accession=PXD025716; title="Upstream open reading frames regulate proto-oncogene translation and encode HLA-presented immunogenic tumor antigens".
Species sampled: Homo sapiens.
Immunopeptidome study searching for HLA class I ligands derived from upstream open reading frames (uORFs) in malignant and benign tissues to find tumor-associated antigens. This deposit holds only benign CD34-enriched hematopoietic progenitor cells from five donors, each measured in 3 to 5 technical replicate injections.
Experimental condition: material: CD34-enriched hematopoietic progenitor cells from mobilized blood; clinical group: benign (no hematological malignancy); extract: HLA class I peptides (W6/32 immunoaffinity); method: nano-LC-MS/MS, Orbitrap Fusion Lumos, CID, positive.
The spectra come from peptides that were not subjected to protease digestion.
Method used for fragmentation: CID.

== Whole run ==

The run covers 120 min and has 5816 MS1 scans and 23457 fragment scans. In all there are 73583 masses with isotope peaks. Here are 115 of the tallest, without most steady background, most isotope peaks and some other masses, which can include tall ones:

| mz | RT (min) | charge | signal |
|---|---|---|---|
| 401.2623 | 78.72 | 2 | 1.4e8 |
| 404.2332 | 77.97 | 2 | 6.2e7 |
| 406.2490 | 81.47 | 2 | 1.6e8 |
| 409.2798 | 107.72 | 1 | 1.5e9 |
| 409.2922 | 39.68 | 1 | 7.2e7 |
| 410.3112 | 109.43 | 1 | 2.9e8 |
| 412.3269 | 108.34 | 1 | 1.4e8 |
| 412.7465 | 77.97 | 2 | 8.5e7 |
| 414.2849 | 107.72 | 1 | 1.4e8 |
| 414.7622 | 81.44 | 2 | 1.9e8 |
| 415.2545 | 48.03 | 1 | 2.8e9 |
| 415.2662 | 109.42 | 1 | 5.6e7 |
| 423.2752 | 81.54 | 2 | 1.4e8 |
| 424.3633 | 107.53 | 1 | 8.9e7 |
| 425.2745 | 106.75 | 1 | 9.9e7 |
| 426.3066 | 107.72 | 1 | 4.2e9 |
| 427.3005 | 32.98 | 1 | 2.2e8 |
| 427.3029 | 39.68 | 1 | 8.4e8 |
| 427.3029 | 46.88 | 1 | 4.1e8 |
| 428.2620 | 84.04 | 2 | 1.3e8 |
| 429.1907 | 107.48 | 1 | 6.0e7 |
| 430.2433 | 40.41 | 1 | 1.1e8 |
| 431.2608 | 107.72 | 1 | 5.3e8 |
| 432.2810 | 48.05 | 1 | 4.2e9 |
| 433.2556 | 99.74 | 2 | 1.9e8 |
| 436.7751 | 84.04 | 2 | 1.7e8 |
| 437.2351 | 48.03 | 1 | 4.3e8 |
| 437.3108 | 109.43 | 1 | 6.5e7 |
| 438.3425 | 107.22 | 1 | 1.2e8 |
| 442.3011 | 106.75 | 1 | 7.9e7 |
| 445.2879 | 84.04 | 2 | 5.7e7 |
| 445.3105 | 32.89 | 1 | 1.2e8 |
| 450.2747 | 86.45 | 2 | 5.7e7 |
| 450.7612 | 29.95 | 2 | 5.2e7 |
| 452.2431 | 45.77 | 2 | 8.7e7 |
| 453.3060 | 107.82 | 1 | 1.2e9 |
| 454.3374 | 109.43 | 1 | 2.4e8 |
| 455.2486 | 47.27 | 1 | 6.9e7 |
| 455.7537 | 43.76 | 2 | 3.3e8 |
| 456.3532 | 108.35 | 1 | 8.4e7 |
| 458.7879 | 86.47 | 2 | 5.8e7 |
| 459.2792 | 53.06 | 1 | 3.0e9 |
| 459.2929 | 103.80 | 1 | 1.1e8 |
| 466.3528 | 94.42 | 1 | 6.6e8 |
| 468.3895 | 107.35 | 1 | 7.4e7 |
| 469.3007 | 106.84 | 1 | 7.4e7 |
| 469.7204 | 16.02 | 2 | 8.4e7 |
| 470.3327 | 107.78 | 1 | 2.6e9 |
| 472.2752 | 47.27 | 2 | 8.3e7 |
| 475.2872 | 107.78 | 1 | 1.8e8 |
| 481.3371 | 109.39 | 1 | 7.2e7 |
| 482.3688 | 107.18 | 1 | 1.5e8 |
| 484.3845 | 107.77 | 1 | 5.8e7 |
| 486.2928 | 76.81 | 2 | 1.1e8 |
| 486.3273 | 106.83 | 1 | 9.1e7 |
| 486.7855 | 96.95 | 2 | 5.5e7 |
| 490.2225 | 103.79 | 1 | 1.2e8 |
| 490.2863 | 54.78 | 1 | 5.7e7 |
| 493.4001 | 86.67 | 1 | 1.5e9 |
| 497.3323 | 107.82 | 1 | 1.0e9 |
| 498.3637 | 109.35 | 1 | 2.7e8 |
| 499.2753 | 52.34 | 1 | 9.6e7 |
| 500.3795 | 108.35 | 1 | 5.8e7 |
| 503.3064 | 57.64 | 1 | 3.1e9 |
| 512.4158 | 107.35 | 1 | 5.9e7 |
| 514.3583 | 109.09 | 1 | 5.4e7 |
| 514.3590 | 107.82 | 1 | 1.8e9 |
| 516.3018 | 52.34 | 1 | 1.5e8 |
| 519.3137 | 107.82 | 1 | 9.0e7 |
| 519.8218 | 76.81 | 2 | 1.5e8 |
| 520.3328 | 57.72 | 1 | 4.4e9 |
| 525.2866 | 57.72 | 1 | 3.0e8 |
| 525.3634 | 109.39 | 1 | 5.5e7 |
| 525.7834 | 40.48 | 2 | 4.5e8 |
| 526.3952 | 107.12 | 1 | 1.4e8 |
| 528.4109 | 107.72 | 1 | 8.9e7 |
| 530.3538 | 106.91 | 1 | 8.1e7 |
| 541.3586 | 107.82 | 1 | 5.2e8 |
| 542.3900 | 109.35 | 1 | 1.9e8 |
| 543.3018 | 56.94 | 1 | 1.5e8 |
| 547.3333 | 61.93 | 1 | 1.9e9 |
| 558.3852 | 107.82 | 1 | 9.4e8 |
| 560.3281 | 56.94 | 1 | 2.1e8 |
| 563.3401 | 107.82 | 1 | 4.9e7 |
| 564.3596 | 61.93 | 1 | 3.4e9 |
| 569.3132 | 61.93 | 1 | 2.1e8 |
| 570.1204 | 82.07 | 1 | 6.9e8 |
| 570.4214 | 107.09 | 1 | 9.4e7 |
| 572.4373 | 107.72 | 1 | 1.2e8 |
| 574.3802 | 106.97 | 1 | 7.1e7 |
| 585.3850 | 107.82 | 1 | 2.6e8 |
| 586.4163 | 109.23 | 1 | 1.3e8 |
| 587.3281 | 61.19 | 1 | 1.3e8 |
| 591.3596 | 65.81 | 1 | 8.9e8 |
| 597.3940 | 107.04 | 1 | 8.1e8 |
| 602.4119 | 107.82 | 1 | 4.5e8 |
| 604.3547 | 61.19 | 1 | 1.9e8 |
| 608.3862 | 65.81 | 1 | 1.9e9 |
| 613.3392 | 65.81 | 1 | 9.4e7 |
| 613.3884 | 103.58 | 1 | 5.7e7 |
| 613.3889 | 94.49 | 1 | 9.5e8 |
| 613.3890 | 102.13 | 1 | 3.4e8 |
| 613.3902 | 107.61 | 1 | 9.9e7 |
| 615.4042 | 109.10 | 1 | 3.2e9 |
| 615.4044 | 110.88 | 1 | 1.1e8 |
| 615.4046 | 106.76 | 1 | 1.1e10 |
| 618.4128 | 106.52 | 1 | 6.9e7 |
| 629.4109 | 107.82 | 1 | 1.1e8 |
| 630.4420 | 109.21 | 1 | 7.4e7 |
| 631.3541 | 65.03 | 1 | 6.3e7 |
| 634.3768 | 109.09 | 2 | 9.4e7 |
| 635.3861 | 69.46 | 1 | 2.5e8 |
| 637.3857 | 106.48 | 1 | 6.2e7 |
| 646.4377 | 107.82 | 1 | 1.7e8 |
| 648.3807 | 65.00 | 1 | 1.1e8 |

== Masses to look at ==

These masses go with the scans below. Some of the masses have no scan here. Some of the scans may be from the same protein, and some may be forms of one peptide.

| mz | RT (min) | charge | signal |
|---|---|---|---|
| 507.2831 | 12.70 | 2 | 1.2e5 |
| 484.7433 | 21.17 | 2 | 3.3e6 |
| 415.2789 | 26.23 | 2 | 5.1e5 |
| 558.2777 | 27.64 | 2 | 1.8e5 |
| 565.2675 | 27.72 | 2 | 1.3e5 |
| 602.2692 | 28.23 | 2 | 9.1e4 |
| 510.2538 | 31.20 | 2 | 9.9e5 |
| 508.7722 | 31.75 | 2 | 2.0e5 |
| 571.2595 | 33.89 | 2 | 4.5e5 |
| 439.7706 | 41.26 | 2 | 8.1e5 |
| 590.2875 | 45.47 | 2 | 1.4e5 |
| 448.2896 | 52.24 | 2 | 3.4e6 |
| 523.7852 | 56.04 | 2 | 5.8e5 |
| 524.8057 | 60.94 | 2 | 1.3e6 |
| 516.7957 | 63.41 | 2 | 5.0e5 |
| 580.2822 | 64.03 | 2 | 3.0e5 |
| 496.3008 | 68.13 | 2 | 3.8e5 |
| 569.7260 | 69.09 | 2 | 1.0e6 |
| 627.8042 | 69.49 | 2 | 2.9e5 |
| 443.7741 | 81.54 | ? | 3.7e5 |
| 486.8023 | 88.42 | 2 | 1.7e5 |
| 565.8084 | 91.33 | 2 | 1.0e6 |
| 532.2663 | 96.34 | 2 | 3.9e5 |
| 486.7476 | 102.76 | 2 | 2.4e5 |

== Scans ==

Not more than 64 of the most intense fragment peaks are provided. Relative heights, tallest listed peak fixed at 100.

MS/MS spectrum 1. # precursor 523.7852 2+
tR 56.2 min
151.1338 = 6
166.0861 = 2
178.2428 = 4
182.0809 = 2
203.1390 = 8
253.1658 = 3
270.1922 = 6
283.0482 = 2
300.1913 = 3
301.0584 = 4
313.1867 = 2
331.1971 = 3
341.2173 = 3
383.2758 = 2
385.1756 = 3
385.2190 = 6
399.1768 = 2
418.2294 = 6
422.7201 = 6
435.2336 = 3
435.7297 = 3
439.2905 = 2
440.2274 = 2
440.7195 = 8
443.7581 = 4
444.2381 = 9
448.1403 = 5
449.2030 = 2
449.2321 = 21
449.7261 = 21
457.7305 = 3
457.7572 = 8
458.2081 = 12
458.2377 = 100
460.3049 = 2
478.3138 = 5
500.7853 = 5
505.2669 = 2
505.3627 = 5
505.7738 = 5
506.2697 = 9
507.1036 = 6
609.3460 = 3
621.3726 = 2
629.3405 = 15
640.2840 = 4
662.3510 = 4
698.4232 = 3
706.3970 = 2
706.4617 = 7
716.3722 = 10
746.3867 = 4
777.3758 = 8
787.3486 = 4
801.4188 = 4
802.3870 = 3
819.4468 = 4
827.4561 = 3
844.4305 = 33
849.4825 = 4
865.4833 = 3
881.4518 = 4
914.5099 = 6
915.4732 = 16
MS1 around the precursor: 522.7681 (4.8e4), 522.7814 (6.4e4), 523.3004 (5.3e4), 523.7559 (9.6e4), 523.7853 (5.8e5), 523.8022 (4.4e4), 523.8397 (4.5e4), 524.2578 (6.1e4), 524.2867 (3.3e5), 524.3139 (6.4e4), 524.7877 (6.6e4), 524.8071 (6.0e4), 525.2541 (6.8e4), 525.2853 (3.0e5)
ID: LRDPFSQAL
Est. probability: 0.99
Matched peaks: y(2)+ 203.1390; b(2)-NH3+ 253.1658; b(2)+ 270.1922; y(3)-H2O+ 313.1867; y(3)+ 331.1971; b(3)+ 385.2190; y(4)+ 418.2294; b(7)++ 422.7201; b(8)-H2O++ 449.2321; b(8)-NH3++ 449.7261; b(8)++ 458.2377; b(5)+ 629.3405; y(6)+ 662.3510; b(6)+ 716.3722; y(7)+ 777.3758; b(7)+ 844.4305; b(8)+ 915.4732

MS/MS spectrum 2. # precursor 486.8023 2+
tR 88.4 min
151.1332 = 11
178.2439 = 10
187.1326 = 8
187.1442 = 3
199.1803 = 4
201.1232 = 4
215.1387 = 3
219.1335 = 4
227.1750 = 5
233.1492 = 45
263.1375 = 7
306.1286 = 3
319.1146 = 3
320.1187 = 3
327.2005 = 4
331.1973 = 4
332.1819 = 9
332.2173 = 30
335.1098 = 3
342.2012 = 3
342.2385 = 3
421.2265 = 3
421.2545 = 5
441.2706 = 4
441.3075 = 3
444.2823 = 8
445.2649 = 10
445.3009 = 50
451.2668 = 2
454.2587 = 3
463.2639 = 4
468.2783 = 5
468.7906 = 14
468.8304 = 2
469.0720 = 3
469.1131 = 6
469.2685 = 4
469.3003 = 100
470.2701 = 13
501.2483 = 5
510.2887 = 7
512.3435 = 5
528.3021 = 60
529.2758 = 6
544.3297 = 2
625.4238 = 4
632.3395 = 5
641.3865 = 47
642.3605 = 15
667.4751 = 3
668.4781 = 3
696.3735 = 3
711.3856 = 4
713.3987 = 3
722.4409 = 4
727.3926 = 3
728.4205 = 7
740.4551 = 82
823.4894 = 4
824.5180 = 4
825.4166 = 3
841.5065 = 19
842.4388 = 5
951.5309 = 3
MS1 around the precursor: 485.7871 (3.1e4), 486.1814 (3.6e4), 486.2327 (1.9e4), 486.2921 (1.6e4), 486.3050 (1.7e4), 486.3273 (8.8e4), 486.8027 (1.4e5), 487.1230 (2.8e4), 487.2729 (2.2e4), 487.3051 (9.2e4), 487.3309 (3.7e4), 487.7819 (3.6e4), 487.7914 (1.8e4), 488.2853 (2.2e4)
ID: LLDSVLVTL
Est. probability: 0.99
Matched peaks: a(2)+ 199.1803; int VT 201.1232; y(2)-H2O+ 215.1387; b(2)+ 227.1750; y(2)+ 233.1492; y(3)+ 332.2173; b(3)+ 342.2012; y(4)+ 445.3009; b(5)-H2O+ 510.2887; b(5)+ 528.3021; b(6)+ 641.3865; b(7)-H2O+ 722.4409; y(7)-H2O+ 728.4205; b(7)+ 740.4551; b(8)-H2O+ 823.4894; b(8)+ 841.5065

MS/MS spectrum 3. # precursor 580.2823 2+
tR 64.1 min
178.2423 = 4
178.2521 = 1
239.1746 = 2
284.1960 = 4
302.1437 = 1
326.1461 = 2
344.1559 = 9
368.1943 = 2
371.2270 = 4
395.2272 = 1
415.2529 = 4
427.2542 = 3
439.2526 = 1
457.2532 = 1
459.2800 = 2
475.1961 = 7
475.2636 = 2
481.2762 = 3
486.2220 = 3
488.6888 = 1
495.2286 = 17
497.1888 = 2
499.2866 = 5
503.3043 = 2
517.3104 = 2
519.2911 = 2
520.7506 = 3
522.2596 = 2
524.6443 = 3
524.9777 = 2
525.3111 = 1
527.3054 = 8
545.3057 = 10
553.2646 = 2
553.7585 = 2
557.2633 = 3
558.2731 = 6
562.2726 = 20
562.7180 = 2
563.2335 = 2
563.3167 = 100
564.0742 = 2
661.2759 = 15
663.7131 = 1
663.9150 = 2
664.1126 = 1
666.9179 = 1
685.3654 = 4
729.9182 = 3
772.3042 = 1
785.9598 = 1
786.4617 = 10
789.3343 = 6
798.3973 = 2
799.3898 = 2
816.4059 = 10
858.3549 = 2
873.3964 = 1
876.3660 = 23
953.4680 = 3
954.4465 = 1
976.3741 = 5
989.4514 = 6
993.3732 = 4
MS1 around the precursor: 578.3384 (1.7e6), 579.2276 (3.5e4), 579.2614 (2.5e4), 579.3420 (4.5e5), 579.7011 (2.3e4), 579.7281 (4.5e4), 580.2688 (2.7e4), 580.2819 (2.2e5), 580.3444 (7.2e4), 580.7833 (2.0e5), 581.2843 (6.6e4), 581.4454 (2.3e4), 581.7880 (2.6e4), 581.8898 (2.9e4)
ID: GLLSQWMHST
Est. probability: 0.99
Matched peaks: b(3)+ 284.1960; y(3)-H2O+ 326.1461; y(3)+ 344.1559; b(4)+ 371.2270; y(4)+ 475.1961; b(5)-H2O+ 481.2762; y(8)-H2O++ 486.2220; y(8)++ 495.2286; b(5)+ 499.2866; b(9)++ 520.7506; y(5)+ 661.2759; b(6)+ 685.3654; y(6)-NH3+ 772.3042; y(6)+ 789.3343; b(7)-H2O+ 798.3973; b(7)+ 816.4059; y(7)-H2O+ 858.3549; y(7)+ 876.3660; b(8)+ 953.4680; y(8)+ 989.4514

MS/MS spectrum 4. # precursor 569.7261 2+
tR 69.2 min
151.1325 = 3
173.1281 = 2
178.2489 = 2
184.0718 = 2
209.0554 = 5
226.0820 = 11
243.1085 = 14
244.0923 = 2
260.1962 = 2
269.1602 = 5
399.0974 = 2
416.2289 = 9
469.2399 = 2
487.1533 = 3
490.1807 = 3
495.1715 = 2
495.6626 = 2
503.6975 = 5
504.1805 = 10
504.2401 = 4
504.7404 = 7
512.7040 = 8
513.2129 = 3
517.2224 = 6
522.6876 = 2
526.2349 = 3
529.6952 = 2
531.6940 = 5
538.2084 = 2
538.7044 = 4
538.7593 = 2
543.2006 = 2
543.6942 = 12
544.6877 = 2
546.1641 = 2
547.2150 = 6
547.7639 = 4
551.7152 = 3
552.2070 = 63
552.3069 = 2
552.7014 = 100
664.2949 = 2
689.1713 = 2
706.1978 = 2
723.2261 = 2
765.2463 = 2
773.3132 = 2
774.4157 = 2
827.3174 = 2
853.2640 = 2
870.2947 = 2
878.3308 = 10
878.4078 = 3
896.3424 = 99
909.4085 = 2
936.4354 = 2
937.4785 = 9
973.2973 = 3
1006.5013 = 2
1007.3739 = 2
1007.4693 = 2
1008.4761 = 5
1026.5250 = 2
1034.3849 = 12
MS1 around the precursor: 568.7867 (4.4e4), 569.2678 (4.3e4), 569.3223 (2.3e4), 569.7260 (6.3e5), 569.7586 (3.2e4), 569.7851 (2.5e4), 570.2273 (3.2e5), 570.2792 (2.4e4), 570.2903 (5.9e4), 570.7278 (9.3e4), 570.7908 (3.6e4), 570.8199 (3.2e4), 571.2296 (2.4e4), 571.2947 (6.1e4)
ID: unknown

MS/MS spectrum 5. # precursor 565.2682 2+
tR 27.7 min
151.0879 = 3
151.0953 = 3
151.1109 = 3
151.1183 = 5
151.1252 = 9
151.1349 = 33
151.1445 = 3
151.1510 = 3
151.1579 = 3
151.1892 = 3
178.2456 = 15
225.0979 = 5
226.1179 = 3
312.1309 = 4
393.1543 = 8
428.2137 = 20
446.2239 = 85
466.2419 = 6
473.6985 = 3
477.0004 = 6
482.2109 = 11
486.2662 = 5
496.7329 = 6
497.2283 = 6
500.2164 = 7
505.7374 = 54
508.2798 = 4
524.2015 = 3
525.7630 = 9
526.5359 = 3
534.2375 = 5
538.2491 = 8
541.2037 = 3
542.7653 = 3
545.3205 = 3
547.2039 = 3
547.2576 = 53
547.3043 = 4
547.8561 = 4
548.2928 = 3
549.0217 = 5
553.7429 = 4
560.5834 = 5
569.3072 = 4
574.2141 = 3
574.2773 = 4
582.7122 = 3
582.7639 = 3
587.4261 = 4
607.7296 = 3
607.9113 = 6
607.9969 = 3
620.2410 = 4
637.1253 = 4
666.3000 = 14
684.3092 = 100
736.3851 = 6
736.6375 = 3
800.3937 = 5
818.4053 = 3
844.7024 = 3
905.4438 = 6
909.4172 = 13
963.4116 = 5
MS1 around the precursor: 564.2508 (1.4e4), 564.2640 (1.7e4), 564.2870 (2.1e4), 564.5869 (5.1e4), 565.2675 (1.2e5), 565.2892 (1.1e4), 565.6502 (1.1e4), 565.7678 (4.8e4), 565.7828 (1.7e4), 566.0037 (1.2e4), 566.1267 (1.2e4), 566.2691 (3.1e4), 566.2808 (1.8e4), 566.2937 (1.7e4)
ID: SHSPFQPQTT
Est. probability: 0.99
Matched peaks: b(2)+ 225.0979; int QP 226.1179; b(3)+ 312.1309; y(4)-H2O+ 428.2137; y(4)+ 446.2239; b(9)-H2O++ 496.7329; b(9)-NH3++ 497.2283; b(9)++ 505.7374; b(5)-H2O+ 538.2491; y(5)+ 574.2773; b(6)-H2O+ 666.3000; b(6)+ 684.3092; y(7)-H2O+ 800.3937; y(7)+ 818.4053; y(8)+ 905.4438; b(8)+ 909.4172

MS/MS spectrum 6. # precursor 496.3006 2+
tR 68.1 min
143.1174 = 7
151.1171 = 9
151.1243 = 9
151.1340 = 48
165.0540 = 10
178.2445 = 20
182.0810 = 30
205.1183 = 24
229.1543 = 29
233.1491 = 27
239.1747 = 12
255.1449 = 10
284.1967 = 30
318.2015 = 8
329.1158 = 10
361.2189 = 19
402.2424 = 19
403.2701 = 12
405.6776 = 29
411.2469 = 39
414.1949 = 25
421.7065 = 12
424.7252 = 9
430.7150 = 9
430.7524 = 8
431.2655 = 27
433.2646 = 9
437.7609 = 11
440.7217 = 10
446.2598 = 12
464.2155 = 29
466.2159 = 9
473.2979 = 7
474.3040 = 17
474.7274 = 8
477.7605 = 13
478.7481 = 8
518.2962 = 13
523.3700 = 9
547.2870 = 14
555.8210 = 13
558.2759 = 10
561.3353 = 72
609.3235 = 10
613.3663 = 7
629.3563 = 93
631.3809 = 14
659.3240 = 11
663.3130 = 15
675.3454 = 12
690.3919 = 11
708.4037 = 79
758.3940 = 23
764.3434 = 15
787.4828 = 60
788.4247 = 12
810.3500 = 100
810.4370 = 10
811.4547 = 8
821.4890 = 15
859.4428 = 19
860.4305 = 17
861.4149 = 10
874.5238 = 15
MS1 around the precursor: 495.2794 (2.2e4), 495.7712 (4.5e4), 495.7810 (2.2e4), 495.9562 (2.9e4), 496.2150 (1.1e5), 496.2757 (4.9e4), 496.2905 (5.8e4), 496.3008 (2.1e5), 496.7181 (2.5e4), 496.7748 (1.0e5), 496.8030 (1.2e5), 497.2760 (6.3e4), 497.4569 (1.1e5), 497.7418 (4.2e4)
ID: GLLFSLRSV
Est. probability: 0.99
Matched peaks: a(2)+ 143.1174; y(2)+ 205.1183; b(3)+ 284.1967; y(3)+ 361.2189; y(7)-H2O++ 402.2424; a(4)+ 403.2701; y(7)++ 411.2469; b(4)+ 431.2655; b(8)++ 437.7609; y(4)+ 474.3040; b(5)+ 518.2962; y(5)+ 561.3353; b(6)-H2O+ 613.3663; b(6)+ 631.3809; y(6)-H2O+ 690.3919; y(6)+ 708.4037; b(7)+ 787.4828; y(7)+ 821.4890
Probable second peptide in the scan: LLDDTTVTL, charge 2, m/z 495.77; its peaks: y(2)+ 233.1491; y(4)+ 433.2646; b(5)+ 558.2759; b(6)+ 659.3240; b(7)+ 758.3940; b(8)+ 859.4428

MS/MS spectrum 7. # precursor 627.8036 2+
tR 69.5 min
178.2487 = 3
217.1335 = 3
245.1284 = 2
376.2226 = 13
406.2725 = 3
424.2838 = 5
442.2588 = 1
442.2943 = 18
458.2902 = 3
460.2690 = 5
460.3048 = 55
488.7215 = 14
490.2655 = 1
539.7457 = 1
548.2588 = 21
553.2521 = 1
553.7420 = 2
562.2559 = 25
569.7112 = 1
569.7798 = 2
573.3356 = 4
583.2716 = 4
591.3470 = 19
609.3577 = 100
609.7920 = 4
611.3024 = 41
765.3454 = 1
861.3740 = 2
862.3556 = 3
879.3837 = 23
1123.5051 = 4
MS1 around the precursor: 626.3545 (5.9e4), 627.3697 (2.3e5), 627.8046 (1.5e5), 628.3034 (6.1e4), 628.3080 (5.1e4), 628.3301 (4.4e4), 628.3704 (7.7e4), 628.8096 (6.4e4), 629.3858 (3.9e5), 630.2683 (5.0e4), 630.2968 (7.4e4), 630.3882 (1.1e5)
ID: FPTGSSSTNPFL
Est. probability: 0.90
Matched peaks: a(2)+ 217.1335; b(2)+ 245.1284; y(3)+ 376.2226; y(4)+ 490.2655; b(8)+ 765.3454; b(9)-H2O+ 861.3740; b(9)-NH3+ 862.3556; b(9)+ 879.3837; b(11)+ 1123.5051

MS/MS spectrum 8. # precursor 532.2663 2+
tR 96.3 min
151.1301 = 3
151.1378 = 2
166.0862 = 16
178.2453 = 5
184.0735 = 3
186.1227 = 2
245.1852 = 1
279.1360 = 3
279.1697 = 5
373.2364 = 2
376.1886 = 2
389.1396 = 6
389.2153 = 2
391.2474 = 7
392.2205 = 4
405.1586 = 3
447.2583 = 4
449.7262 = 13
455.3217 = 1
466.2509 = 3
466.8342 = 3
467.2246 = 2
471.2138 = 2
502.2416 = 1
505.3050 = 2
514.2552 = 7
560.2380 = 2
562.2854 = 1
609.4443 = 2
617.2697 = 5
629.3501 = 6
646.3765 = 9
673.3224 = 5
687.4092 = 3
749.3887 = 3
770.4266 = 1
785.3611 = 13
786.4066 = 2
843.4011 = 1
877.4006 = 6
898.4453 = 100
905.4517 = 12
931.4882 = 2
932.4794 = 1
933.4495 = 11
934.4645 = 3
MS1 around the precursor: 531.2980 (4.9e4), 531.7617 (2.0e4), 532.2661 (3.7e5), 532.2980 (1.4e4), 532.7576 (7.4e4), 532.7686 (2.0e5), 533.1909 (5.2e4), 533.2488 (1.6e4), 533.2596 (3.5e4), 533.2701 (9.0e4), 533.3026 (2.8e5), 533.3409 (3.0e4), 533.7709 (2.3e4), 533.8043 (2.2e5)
ID: APWFDPAIF
Est. probability: 0.99
Matched peaks: y(1)+ 166.0862; y(2)+ 279.1697; y(4)+ 447.2583; b(4)+ 502.2416; y(5)+ 562.2854; b(5)+ 617.2697; b(7)+ 785.3611; b(8)+ 898.4453
Probable second peptide in the scan: ALMDEILM(+15.99)L, charge 2, m/z 532.77; its peaks: y(2)+ 279.1360; y(3)+ 392.2205; y(4)+ 505.3050; b(5)+ 560.2380; b(6)+ 673.3224; b(7)+ 786.4066

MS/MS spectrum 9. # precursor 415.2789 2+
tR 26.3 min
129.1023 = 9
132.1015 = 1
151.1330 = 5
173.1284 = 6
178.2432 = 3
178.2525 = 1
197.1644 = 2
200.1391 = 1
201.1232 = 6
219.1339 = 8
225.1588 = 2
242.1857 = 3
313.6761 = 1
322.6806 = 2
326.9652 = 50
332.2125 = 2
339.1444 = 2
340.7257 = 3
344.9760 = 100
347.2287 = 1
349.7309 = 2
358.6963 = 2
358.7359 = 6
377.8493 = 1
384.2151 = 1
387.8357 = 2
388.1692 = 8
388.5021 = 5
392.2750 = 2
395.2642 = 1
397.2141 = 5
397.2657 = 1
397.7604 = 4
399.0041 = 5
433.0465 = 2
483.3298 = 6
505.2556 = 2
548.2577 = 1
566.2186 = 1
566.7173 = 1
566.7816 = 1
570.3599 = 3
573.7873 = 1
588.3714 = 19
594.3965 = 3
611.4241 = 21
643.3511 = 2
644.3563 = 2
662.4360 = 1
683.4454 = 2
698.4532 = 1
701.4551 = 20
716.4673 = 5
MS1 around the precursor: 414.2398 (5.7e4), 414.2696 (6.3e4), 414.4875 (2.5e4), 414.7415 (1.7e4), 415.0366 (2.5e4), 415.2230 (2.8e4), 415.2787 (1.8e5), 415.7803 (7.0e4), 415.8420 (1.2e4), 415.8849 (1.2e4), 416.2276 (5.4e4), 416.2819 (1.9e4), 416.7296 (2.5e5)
ID: KLGLAKSI
Est. probability: 0.99
Matched peaks: y(1)+ 132.1015; y(2)-H2O+ 201.1232; y(2)+ 219.1339; b(2)-NH3+ 225.1588; b(2)+ 242.1857; b(7)-H2O++ 340.7257; y(3)+ 347.2287; b(7)++ 349.7309; b(4)-NH3+ 395.2642; b(5)+ 483.3298; y(6)-H2O+ 570.3599; y(6)+ 588.3714; b(6)-NH3+ 594.3965; b(6)+ 611.4241; y(7)-H2O+ 683.4454; b(7)+ 698.4532; y(7)+ 701.4551

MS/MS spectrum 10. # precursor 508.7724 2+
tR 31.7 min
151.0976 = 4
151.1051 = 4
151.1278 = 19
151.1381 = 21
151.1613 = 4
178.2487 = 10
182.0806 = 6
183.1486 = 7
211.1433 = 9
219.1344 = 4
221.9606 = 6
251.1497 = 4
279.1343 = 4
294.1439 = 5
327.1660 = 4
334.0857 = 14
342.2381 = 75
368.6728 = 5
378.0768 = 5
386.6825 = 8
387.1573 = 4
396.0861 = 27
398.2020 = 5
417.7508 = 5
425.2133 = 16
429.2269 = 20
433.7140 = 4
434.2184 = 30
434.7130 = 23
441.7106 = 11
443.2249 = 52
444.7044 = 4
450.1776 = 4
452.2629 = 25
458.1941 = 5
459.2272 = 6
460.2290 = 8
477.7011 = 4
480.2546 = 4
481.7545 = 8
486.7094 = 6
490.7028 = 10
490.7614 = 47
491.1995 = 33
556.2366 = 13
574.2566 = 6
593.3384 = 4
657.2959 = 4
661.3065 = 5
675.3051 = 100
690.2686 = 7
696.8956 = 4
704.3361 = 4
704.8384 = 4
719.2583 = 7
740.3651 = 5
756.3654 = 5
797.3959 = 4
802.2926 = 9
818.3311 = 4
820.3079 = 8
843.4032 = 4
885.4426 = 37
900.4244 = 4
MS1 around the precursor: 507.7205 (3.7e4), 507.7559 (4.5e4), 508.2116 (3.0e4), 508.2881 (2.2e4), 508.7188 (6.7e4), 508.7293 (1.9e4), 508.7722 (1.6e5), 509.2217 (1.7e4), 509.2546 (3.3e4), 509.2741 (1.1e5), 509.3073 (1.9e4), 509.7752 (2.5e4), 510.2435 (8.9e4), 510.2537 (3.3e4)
ID: SRDQSTPII
Est. probability: 0.95
Matched peaks: int PI-CO 183.1486; int PI 211.1433; y(3)+ 342.2381; b(7)++ 386.6825; b(8)-H2O++ 434.2184; b(8)-NH3++ 434.7130; b(8)++ 443.2249; b(5)+ 574.2566; b(6)-H2O+ 657.2959; b(6)+ 675.3051; b(8)+ 885.4426

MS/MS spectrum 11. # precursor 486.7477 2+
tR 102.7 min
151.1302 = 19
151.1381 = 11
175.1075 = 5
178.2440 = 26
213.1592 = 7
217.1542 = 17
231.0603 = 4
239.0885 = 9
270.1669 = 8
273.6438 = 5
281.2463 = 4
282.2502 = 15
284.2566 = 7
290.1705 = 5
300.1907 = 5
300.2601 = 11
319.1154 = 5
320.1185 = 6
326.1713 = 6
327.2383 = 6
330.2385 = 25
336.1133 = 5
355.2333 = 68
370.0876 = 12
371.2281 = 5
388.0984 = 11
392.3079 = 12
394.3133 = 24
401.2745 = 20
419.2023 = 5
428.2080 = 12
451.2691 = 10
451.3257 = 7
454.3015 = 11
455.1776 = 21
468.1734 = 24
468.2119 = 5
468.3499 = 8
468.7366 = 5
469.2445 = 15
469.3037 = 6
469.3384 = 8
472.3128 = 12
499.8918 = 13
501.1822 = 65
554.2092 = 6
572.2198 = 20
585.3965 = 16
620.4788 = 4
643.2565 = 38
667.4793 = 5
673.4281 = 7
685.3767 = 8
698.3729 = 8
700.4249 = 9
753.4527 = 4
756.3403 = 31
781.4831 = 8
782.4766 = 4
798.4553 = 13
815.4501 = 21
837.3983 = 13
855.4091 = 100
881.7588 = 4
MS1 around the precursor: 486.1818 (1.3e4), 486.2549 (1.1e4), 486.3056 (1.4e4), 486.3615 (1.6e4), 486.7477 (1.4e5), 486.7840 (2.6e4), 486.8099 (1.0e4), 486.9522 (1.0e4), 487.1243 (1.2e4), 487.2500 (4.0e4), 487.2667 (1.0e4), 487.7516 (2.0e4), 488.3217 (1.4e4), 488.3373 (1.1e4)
ID: (+42.01)-DDDIAALVV
Est. probability: 0.99
Matched peaks: int LV 213.1592; y(2)+ 217.1542; int DD 231.0603; y(3)+ 330.2385; int AALV 355.2333; b(3)-H2O+ 370.0876; b(3)+ 388.0984; y(4)+ 401.2745; y(5)+ 472.3128; b(4)+ 501.1822; b(5)-H2O+ 554.2092; b(5)+ 572.2198; y(6)+ 585.3965; b(6)+ 643.2565; y(7)+ 700.4249; b(7)+ 756.3403; y(8)+ 815.4501; b(8)-H2O+ 837.3983; b(8)+ 855.4091

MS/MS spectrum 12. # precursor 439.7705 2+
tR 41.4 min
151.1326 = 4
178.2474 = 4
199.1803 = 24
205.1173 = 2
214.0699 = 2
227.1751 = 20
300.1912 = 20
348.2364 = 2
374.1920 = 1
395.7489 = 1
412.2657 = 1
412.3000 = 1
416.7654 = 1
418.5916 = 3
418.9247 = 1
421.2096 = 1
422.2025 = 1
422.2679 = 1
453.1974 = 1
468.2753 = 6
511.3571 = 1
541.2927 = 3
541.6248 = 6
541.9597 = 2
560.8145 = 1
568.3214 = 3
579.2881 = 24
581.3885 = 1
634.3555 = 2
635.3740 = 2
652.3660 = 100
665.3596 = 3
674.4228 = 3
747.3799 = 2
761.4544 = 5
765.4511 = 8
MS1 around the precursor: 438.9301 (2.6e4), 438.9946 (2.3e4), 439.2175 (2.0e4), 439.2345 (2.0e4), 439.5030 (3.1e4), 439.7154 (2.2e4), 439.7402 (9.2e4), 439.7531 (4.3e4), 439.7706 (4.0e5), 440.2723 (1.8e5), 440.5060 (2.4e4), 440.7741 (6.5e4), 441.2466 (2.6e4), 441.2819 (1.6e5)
ID: ILGKVYSV
Est. probability: 0.99
Matched peaks: a(2)+ 199.1803; y(2)+ 205.1173; b(2)+ 227.1751; b(5)+ 511.3571; y(6)-H2O+ 634.3555; y(6)+ 652.3660; b(6)+ 674.4228; b(7)+ 761.4544; y(7)+ 765.4511

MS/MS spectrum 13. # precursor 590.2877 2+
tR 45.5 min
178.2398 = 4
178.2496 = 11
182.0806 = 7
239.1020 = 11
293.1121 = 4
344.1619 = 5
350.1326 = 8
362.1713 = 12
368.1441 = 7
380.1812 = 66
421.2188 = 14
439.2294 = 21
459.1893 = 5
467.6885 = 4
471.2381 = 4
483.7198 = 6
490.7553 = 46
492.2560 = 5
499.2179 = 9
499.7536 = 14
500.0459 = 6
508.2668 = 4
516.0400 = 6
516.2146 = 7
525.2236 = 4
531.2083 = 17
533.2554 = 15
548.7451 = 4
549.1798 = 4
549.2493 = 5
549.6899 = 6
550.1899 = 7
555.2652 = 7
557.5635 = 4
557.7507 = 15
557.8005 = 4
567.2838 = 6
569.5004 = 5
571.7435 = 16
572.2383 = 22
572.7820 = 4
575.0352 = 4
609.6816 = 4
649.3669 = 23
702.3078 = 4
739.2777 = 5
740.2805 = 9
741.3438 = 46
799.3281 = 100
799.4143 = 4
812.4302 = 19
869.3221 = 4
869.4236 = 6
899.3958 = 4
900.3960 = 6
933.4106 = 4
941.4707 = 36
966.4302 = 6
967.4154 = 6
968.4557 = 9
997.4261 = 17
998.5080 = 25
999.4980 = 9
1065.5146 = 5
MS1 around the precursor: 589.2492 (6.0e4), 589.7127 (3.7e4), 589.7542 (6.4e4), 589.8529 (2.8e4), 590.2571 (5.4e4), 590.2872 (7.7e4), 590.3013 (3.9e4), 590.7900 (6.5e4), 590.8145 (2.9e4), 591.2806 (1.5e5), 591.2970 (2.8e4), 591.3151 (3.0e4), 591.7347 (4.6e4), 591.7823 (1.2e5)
ID: THTVPIYEGY
Est. probability: 0.95
Matched peaks: y(1)+ 182.0806; y(2)+ 239.1020; y(3)-H2O+ 350.1326; y(3)+ 368.1441; b(4)-H2O+ 421.2188; b(4)+ 439.2294; b(8)++ 471.2381; b(9)++ 499.7536; y(4)+ 531.2083; b(6)+ 649.3669; y(6)+ 741.3438; b(7)+ 812.4302; b(8)+ 941.4707

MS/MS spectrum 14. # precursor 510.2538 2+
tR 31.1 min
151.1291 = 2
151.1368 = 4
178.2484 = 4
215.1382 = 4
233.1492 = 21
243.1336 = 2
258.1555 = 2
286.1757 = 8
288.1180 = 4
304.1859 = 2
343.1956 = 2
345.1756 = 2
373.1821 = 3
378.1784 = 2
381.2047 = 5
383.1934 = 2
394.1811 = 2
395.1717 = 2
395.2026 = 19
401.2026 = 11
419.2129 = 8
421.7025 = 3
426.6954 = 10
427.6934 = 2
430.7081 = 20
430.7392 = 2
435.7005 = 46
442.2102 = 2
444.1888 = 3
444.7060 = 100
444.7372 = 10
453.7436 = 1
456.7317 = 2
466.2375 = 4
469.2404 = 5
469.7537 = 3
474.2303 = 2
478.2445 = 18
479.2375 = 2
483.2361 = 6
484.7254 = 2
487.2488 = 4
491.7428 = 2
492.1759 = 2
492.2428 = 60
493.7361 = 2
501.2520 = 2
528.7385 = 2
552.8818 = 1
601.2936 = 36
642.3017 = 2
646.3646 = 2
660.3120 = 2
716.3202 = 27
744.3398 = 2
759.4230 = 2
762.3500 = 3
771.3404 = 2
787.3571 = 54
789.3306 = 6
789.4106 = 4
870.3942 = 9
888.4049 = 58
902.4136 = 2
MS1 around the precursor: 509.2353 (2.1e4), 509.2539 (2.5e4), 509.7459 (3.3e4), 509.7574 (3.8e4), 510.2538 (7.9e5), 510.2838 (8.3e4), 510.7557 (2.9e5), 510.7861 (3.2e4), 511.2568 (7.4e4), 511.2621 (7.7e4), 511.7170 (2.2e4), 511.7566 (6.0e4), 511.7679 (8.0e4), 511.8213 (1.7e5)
ID: TRDEVDATL
Est. probability: 0.99
Matched peaks: y(2)-H2O+ 215.1382; y(2)+ 233.1492; b(2)+ 258.1555; y(3)-H2O+ 286.1757; int DAT 288.1180; y(3)+ 304.1859; b(3)+ 373.1821; b(7)++ 394.1811; y(4)-H2O+ 401.2026; y(4)+ 419.2129; b(8)-H2O++ 435.7005; b(8)++ 444.7060; precursor-H2O++ 501.2520; b(5)+ 601.2936; b(6)+ 716.3202; y(7)-H2O+ 744.3398; y(7)+ 762.3500; b(7)+ 787.3571; b(8)-H2O+ 870.3942; b(8)+ 888.4049

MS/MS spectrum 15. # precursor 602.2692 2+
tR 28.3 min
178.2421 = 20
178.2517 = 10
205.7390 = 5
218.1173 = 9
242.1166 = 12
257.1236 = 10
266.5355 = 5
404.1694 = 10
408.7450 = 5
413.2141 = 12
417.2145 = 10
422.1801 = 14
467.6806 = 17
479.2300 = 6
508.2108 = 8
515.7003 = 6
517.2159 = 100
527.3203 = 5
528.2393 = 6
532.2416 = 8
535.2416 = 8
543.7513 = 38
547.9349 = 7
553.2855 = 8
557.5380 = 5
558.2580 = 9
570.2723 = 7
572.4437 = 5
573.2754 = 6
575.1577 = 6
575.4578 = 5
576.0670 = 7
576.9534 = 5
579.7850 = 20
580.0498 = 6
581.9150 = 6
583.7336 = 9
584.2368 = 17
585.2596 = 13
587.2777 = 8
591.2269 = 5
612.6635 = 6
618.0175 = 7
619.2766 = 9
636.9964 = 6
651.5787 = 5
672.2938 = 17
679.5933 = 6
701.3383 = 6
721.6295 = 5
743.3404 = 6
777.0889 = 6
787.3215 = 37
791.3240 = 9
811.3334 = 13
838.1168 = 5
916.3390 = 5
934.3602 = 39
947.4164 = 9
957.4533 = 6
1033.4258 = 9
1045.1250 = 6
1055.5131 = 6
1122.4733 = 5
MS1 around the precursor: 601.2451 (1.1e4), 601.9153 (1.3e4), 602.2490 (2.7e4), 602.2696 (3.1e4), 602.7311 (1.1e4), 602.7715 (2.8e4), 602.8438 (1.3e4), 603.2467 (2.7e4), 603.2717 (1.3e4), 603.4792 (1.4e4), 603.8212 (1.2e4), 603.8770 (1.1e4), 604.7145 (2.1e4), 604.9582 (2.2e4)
ID: GIVM(+15.99)DSGDGVTH
Est. probability: 0.99
Matched peaks: y(2)+ 257.1236; y(4)+ 413.2141; b(4)+ 417.2145; y(9)++ 467.6806; y(10)-H2O++ 508.2108; y(10)++ 517.2159; y(5)+ 528.2393; b(5)+ 532.2416; precursor-CH4SO++ 570.2723; y(6)+ 585.2596; b(6)+ 619.2766; y(7)+ 672.2938; y(8)+ 787.3215; b(8)+ 791.3240; y(9)-H2O+ 916.3390; y(9)+ 934.3602; b(10)+ 947.4164; y(10)+ 1033.4258

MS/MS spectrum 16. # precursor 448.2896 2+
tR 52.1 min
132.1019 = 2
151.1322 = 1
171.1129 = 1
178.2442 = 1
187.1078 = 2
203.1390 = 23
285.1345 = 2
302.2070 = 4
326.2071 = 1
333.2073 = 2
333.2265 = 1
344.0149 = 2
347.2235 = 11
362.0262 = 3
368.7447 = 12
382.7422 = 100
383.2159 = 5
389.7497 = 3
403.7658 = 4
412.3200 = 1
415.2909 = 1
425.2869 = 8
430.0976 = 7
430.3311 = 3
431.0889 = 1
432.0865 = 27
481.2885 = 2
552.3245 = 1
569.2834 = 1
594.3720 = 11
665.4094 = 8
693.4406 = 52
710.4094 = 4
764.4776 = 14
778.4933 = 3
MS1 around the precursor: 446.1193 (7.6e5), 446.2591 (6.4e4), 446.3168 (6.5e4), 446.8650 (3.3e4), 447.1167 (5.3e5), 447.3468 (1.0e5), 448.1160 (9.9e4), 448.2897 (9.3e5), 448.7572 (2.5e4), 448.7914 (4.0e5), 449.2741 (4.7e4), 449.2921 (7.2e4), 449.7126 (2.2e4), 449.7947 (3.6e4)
ID: GRAPVLVAL
Est. probability: 0.80
Alternative assignments: RGVPALVAL (0.20)
Another sequence also explains some of the peaks.
Matched peaks, assuming the first: y(1)+ 132.1019; int VA 171.1129; y(2)+ 203.1390; y(3)+ 302.2070; b(7)++ 347.2235; b(8)++ 382.7422; y(4)+ 415.2909; b(5)+ 481.2885; b(6)+ 594.3720; b(7)+ 693.4406; b(8)+ 764.4776

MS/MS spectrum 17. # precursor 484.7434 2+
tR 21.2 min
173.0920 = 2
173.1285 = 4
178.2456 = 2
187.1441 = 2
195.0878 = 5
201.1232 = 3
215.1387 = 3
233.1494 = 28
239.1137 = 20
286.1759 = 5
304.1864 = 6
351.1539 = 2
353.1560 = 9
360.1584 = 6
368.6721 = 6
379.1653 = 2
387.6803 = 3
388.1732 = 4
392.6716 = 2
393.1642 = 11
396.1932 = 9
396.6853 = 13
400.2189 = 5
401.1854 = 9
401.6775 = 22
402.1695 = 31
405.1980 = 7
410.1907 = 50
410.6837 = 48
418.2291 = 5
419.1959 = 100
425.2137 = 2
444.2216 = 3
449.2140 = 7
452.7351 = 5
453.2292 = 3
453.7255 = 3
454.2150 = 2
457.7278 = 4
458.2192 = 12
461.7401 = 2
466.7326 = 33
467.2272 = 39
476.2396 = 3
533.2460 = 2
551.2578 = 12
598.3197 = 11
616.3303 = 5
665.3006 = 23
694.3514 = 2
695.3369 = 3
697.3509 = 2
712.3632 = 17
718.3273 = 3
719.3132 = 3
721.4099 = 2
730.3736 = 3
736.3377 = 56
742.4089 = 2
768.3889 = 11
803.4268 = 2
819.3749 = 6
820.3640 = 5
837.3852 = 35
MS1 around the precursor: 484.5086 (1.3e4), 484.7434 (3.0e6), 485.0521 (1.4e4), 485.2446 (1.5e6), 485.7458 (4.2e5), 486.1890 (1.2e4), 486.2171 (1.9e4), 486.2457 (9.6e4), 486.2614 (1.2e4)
ID: THNPTNATL
Est. probability: 0.99
Matched peaks: int AT 173.0920; y(2)-H2O+ 215.1387; y(2)+ 233.1494; b(2)+ 239.1137; y(3)-H2O+ 286.1759; y(3)+ 304.1864; b(3)+ 353.1560; b(7)-NH3++ 360.1584; b(7)++ 368.6721; y(4)-H2O+ 400.2189; b(8)-H2O++ 410.1907; b(8)-NH3++ 410.6837; y(4)+ 418.2291; b(8)++ 419.1959; y(8)-H2O++ 425.2137; b(5)-H2O+ 533.2460; b(5)+ 551.2578; y(6)-H2O+ 598.3197; y(6)+ 616.3303; b(6)+ 665.3006; y(7)-H2O+ 712.3632; b(7)-H2O+ 718.3273; b(7)-NH3+ 719.3132; y(7)+ 730.3736; b(7)+ 736.3377; b(8)-H2O+ 819.3749; b(8)-NH3+ 820.3640; b(8)+ 837.3852

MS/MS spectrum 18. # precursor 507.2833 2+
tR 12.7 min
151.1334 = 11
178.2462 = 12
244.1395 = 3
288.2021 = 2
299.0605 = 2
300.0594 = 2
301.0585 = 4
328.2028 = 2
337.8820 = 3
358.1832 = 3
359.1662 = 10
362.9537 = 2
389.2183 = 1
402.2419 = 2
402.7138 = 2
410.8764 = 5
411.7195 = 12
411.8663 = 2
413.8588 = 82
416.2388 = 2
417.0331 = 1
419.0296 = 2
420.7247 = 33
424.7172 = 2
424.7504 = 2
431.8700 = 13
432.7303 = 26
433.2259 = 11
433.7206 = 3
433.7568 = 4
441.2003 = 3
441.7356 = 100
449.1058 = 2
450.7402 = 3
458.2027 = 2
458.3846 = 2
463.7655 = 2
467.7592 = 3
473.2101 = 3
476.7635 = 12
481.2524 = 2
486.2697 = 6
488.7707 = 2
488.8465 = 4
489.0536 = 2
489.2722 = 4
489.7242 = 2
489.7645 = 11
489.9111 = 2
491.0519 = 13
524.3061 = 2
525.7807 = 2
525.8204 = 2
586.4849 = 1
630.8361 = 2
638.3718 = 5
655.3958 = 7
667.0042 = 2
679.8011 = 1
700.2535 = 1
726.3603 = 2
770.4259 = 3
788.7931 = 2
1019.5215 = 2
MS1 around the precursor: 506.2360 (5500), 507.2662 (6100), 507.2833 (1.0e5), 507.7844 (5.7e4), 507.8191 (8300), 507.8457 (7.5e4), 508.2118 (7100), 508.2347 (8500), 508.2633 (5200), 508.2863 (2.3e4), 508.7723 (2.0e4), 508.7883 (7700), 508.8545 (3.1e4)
ID: SRDNPRRL
Est. probability: 0.99
Matched peaks: b(2)+ 244.1395; y(2)+ 288.2021; y(5)++ 328.2028; b(3)+ 359.1662; b(7)-H2O++ 432.7303; b(7)-NH3++ 433.2259; b(7)++ 441.7356; y(7)++ 463.7655; b(4)+ 473.2101; int NPRR 524.3061; y(5)-NH3+ 638.3718; y(5)+ 655.3958; b(6)+ 726.3603; y(6)+ 770.4259

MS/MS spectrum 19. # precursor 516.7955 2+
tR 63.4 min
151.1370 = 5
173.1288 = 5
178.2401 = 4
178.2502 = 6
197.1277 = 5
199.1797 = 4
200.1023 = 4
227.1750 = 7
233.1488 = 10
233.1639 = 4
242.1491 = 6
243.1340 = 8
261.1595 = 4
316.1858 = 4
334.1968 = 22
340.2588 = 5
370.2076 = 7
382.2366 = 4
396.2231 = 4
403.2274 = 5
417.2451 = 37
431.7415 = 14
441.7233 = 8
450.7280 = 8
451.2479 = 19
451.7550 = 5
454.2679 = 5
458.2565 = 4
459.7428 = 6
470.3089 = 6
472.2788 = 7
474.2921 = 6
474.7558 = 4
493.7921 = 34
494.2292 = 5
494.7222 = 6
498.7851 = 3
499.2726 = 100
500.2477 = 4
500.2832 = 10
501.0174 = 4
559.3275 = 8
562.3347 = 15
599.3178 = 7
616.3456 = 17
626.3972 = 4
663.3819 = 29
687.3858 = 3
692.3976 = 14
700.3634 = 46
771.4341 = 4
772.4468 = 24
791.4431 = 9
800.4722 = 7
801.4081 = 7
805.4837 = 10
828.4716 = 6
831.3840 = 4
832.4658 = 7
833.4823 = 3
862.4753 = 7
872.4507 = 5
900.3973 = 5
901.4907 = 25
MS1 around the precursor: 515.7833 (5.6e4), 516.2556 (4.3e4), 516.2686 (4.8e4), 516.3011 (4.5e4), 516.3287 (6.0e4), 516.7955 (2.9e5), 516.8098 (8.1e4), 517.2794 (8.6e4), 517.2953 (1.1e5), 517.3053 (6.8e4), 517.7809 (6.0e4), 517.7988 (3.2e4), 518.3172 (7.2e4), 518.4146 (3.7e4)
ID: GLAQFVREI
Est. probability: 0.99
Matched peaks: int AQ 200.1023; b(3)+ 242.1491; y(2)-H2O+ 243.1340; b(4)+ 370.2076; y(6)++ 396.2231; y(3)+ 417.2451; y(7)++ 431.7415; b(8)++ 451.2479; b(5)-NH3+ 500.2477; b(6)-NH3+ 599.3178; b(6)+ 616.3456; y(5)+ 663.3819; b(7)+ 772.4468; y(6)+ 791.4431; y(7)+ 862.4753; b(8)+ 901.4907

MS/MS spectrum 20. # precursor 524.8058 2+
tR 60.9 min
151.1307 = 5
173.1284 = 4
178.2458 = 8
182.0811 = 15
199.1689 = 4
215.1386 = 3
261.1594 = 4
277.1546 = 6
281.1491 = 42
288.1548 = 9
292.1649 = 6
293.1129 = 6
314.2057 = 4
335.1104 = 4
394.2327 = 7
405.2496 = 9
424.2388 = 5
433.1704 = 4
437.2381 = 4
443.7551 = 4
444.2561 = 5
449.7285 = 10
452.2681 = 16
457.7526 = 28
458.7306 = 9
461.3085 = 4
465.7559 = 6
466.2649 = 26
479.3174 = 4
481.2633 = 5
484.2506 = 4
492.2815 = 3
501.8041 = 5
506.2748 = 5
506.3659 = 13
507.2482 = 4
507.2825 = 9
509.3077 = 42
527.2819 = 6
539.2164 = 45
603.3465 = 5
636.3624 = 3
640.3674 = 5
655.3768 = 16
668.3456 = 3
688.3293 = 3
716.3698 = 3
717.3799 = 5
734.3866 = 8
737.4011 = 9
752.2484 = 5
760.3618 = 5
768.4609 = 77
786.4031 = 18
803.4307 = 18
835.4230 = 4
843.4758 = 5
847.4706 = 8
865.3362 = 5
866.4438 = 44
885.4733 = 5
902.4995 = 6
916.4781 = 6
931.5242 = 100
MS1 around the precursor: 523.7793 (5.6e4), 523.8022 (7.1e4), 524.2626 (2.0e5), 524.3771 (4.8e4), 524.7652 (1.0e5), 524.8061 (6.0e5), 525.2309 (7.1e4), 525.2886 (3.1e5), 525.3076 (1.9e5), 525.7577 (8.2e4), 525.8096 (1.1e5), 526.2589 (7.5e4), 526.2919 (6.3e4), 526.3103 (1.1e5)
ID: KLGNLELYV
Est. probability: 0.99
Matched peaks: int LY 277.1546; y(2)+ 281.1491; y(3)+ 394.2327; b(8)-NH3++ 457.7526; b(8)++ 466.2649; b(5)-NH3+ 509.3077; y(5)+ 636.3624; b(6)+ 655.3768; b(7)+ 768.4609; y(8)-H2O+ 902.4995; b(8)+ 931.5242
Probable second peptide in the scan: SLLMERLSV, charge 2, m/z 524.30; its peaks: b(3)+ 314.2057; y(5)+ 603.3465; y(6)+ 734.3866; b(7)+ 843.4758; y(7)+ 847.4706

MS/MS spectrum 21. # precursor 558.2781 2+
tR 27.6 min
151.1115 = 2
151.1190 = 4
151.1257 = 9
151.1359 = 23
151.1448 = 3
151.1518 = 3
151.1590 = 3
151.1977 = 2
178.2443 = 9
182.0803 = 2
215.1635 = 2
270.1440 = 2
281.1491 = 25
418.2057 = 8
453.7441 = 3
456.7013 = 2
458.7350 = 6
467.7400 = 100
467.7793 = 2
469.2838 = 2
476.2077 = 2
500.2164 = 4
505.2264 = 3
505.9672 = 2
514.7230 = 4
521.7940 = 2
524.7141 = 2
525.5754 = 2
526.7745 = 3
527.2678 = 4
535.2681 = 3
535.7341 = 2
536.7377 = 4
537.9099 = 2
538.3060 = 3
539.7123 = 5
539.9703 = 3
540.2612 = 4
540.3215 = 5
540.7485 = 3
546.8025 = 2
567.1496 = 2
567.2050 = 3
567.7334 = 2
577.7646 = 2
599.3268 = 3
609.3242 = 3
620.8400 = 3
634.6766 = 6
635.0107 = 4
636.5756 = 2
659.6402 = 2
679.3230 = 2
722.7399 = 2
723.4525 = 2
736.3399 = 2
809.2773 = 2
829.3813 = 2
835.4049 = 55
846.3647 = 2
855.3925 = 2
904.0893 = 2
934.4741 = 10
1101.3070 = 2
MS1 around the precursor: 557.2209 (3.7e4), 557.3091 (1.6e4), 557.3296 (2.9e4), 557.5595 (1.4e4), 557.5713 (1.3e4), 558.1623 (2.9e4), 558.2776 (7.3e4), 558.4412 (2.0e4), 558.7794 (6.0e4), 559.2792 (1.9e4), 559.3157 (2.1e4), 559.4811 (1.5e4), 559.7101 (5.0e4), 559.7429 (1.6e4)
ID: HPQGSTAGVVY
Est. probability: 0.99
Matched peaks: y(1)+ 182.0803; y(2)+ 281.1491; b(9)++ 418.2057; b(10)-H2O++ 458.7350; b(10)++ 467.7400; y(6)+ 609.3242; b(8)+ 736.3399; b(9)+ 835.4049; b(10)+ 934.4741

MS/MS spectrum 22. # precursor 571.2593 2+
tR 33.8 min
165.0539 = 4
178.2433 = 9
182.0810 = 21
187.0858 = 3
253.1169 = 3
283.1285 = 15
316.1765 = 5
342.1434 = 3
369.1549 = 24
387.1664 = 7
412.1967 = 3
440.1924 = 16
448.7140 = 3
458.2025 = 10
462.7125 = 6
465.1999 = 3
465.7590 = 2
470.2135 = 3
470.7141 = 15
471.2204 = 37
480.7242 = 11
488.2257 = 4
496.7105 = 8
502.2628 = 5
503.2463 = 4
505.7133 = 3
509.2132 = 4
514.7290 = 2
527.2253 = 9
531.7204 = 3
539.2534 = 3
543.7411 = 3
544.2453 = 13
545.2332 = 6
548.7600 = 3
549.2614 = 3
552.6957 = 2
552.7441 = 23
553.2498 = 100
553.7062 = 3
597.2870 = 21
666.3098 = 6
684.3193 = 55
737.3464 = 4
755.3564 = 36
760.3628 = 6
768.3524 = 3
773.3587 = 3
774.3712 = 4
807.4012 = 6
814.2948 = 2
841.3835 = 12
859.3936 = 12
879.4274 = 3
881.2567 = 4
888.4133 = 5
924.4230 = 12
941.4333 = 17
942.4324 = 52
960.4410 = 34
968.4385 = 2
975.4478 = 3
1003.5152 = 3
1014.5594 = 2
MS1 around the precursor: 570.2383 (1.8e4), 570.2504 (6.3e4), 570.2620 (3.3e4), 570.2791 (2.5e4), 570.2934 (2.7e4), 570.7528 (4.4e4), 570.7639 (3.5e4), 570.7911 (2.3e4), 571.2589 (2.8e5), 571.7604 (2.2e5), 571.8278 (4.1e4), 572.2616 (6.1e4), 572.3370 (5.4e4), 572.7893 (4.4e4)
ID: EAWASKDATY
Est. probability: 0.99
Matched peaks: y(1)+ 182.0810; y(2)+ 283.1285; b(3)-H2O+ 369.1549; b(3)+ 387.1664; b(4)-H2O+ 440.1924; b(4)+ 458.2025; y(8)-NH3++ 462.7125; y(8)++ 471.2204; b(9)++ 480.7242; b(5)-H2O+ 527.2253; b(5)+ 545.2332; y(5)+ 597.2870; y(6)-H2O+ 666.3098; y(6)+ 684.3193; y(7)-H2O+ 737.3464; y(7)+ 755.3564; b(8)-H2O+ 841.3835; b(8)+ 859.3936; y(8)+ 941.4333; b(9)-H2O+ 942.4324; b(9)+ 960.4410

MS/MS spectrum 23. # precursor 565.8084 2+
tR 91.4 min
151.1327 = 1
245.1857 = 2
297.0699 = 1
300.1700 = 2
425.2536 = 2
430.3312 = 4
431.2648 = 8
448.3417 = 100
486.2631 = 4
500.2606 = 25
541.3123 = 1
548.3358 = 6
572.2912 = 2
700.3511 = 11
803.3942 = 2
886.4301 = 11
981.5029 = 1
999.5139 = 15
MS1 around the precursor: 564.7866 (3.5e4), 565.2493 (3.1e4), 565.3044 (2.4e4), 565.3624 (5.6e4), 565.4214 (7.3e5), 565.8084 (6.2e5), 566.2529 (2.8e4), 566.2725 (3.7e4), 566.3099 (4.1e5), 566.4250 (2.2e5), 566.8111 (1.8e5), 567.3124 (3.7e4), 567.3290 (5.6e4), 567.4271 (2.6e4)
ID: LEDTLQWLI
Est. probability: 0.90
Matched peaks: y(2)+ 245.1857; y(3)+ 431.2648; y(4)-H2O+ 541.3123; b(5)+ 572.2912; b(6)+ 700.3511; b(7)+ 886.4301; b(8)-H2O+ 981.5029; b(8)+ 999.5139

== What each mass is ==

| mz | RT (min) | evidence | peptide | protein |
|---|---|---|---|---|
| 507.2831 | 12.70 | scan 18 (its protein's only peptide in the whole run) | SRDNPRRL | PRMT6 (rests on one peptide) |
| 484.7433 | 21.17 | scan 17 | THNPTNATL | PTP4A1 (or a close relative) |
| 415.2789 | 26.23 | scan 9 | KLGLAKSI | RPS9 |
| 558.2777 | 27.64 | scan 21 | HPQGSTAGVVY | PLXNC1 |
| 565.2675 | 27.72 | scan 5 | SHSPFQPQTT | AGFG1 |
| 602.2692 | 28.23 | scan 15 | GIVM(+15.99)DSGDGVTH | ACTB (or a close relative) |
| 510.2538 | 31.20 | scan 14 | TRDEVDATL | DSCC1 |
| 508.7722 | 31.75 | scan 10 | SRDQSTPII | NR2C2 |
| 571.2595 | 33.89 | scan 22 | EAWASKDATY | MCM7 |
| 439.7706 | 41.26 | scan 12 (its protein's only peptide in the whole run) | ILGKVYSV | DNAJC9 (rests on one peptide) |
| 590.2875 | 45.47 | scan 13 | THTVPIYEGY | ACTB (or a close relative) |
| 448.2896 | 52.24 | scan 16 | GRAPVLVAL (uncertain) | PTP4A1 (or a close relative), if the peptide is right |
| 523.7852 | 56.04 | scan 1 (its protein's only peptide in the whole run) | LRDPFSQAL | ESS2 (rests on one peptide) |
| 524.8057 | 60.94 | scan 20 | KLGNLELYV | PLXNC1 |
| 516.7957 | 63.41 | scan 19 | GLAQFVREI | ZMYM3 |
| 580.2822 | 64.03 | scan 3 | GLLSQWMHST | DOCK10 |
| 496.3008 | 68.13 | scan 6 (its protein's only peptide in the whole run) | GLLFSLRSV | TMEM223 (rests on one peptide) |
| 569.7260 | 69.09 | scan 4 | unknown | - |
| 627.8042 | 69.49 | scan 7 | FPTGSSSTNPFL | AGFG1 |
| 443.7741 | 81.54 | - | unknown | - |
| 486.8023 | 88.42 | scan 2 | LLDSVLVTL | FAAP100 |
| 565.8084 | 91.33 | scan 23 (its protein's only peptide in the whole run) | LEDTLQWLI | STIM2 (rests on one peptide) |
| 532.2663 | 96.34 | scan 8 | APWFDPAIF | GMPS |
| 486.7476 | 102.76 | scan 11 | (+42.01)-DDDIAALVV | ACTB |

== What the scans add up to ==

- Scans 5 and 7: 2 peptides of Arf-GAP domain and FG repeat-containing protein 1 (AGFG1, P52594). These scans cover residues 262-271 and 551-562 of its 562 residues.
- Scans 11, 13 and 15: 3 peptides of Actin, cytoplasmic 1 (ACTB, P60709). These scans cover residues 2-10 and 150-169 of its 375 residues. 2 of the peptides could also come from a close relative.
- Scans 20 and 21: 2 peptides of Plexin-C1 (PLXNC1, O60486). These scans cover residues 157-167 and 928-936 of its 1568 residues.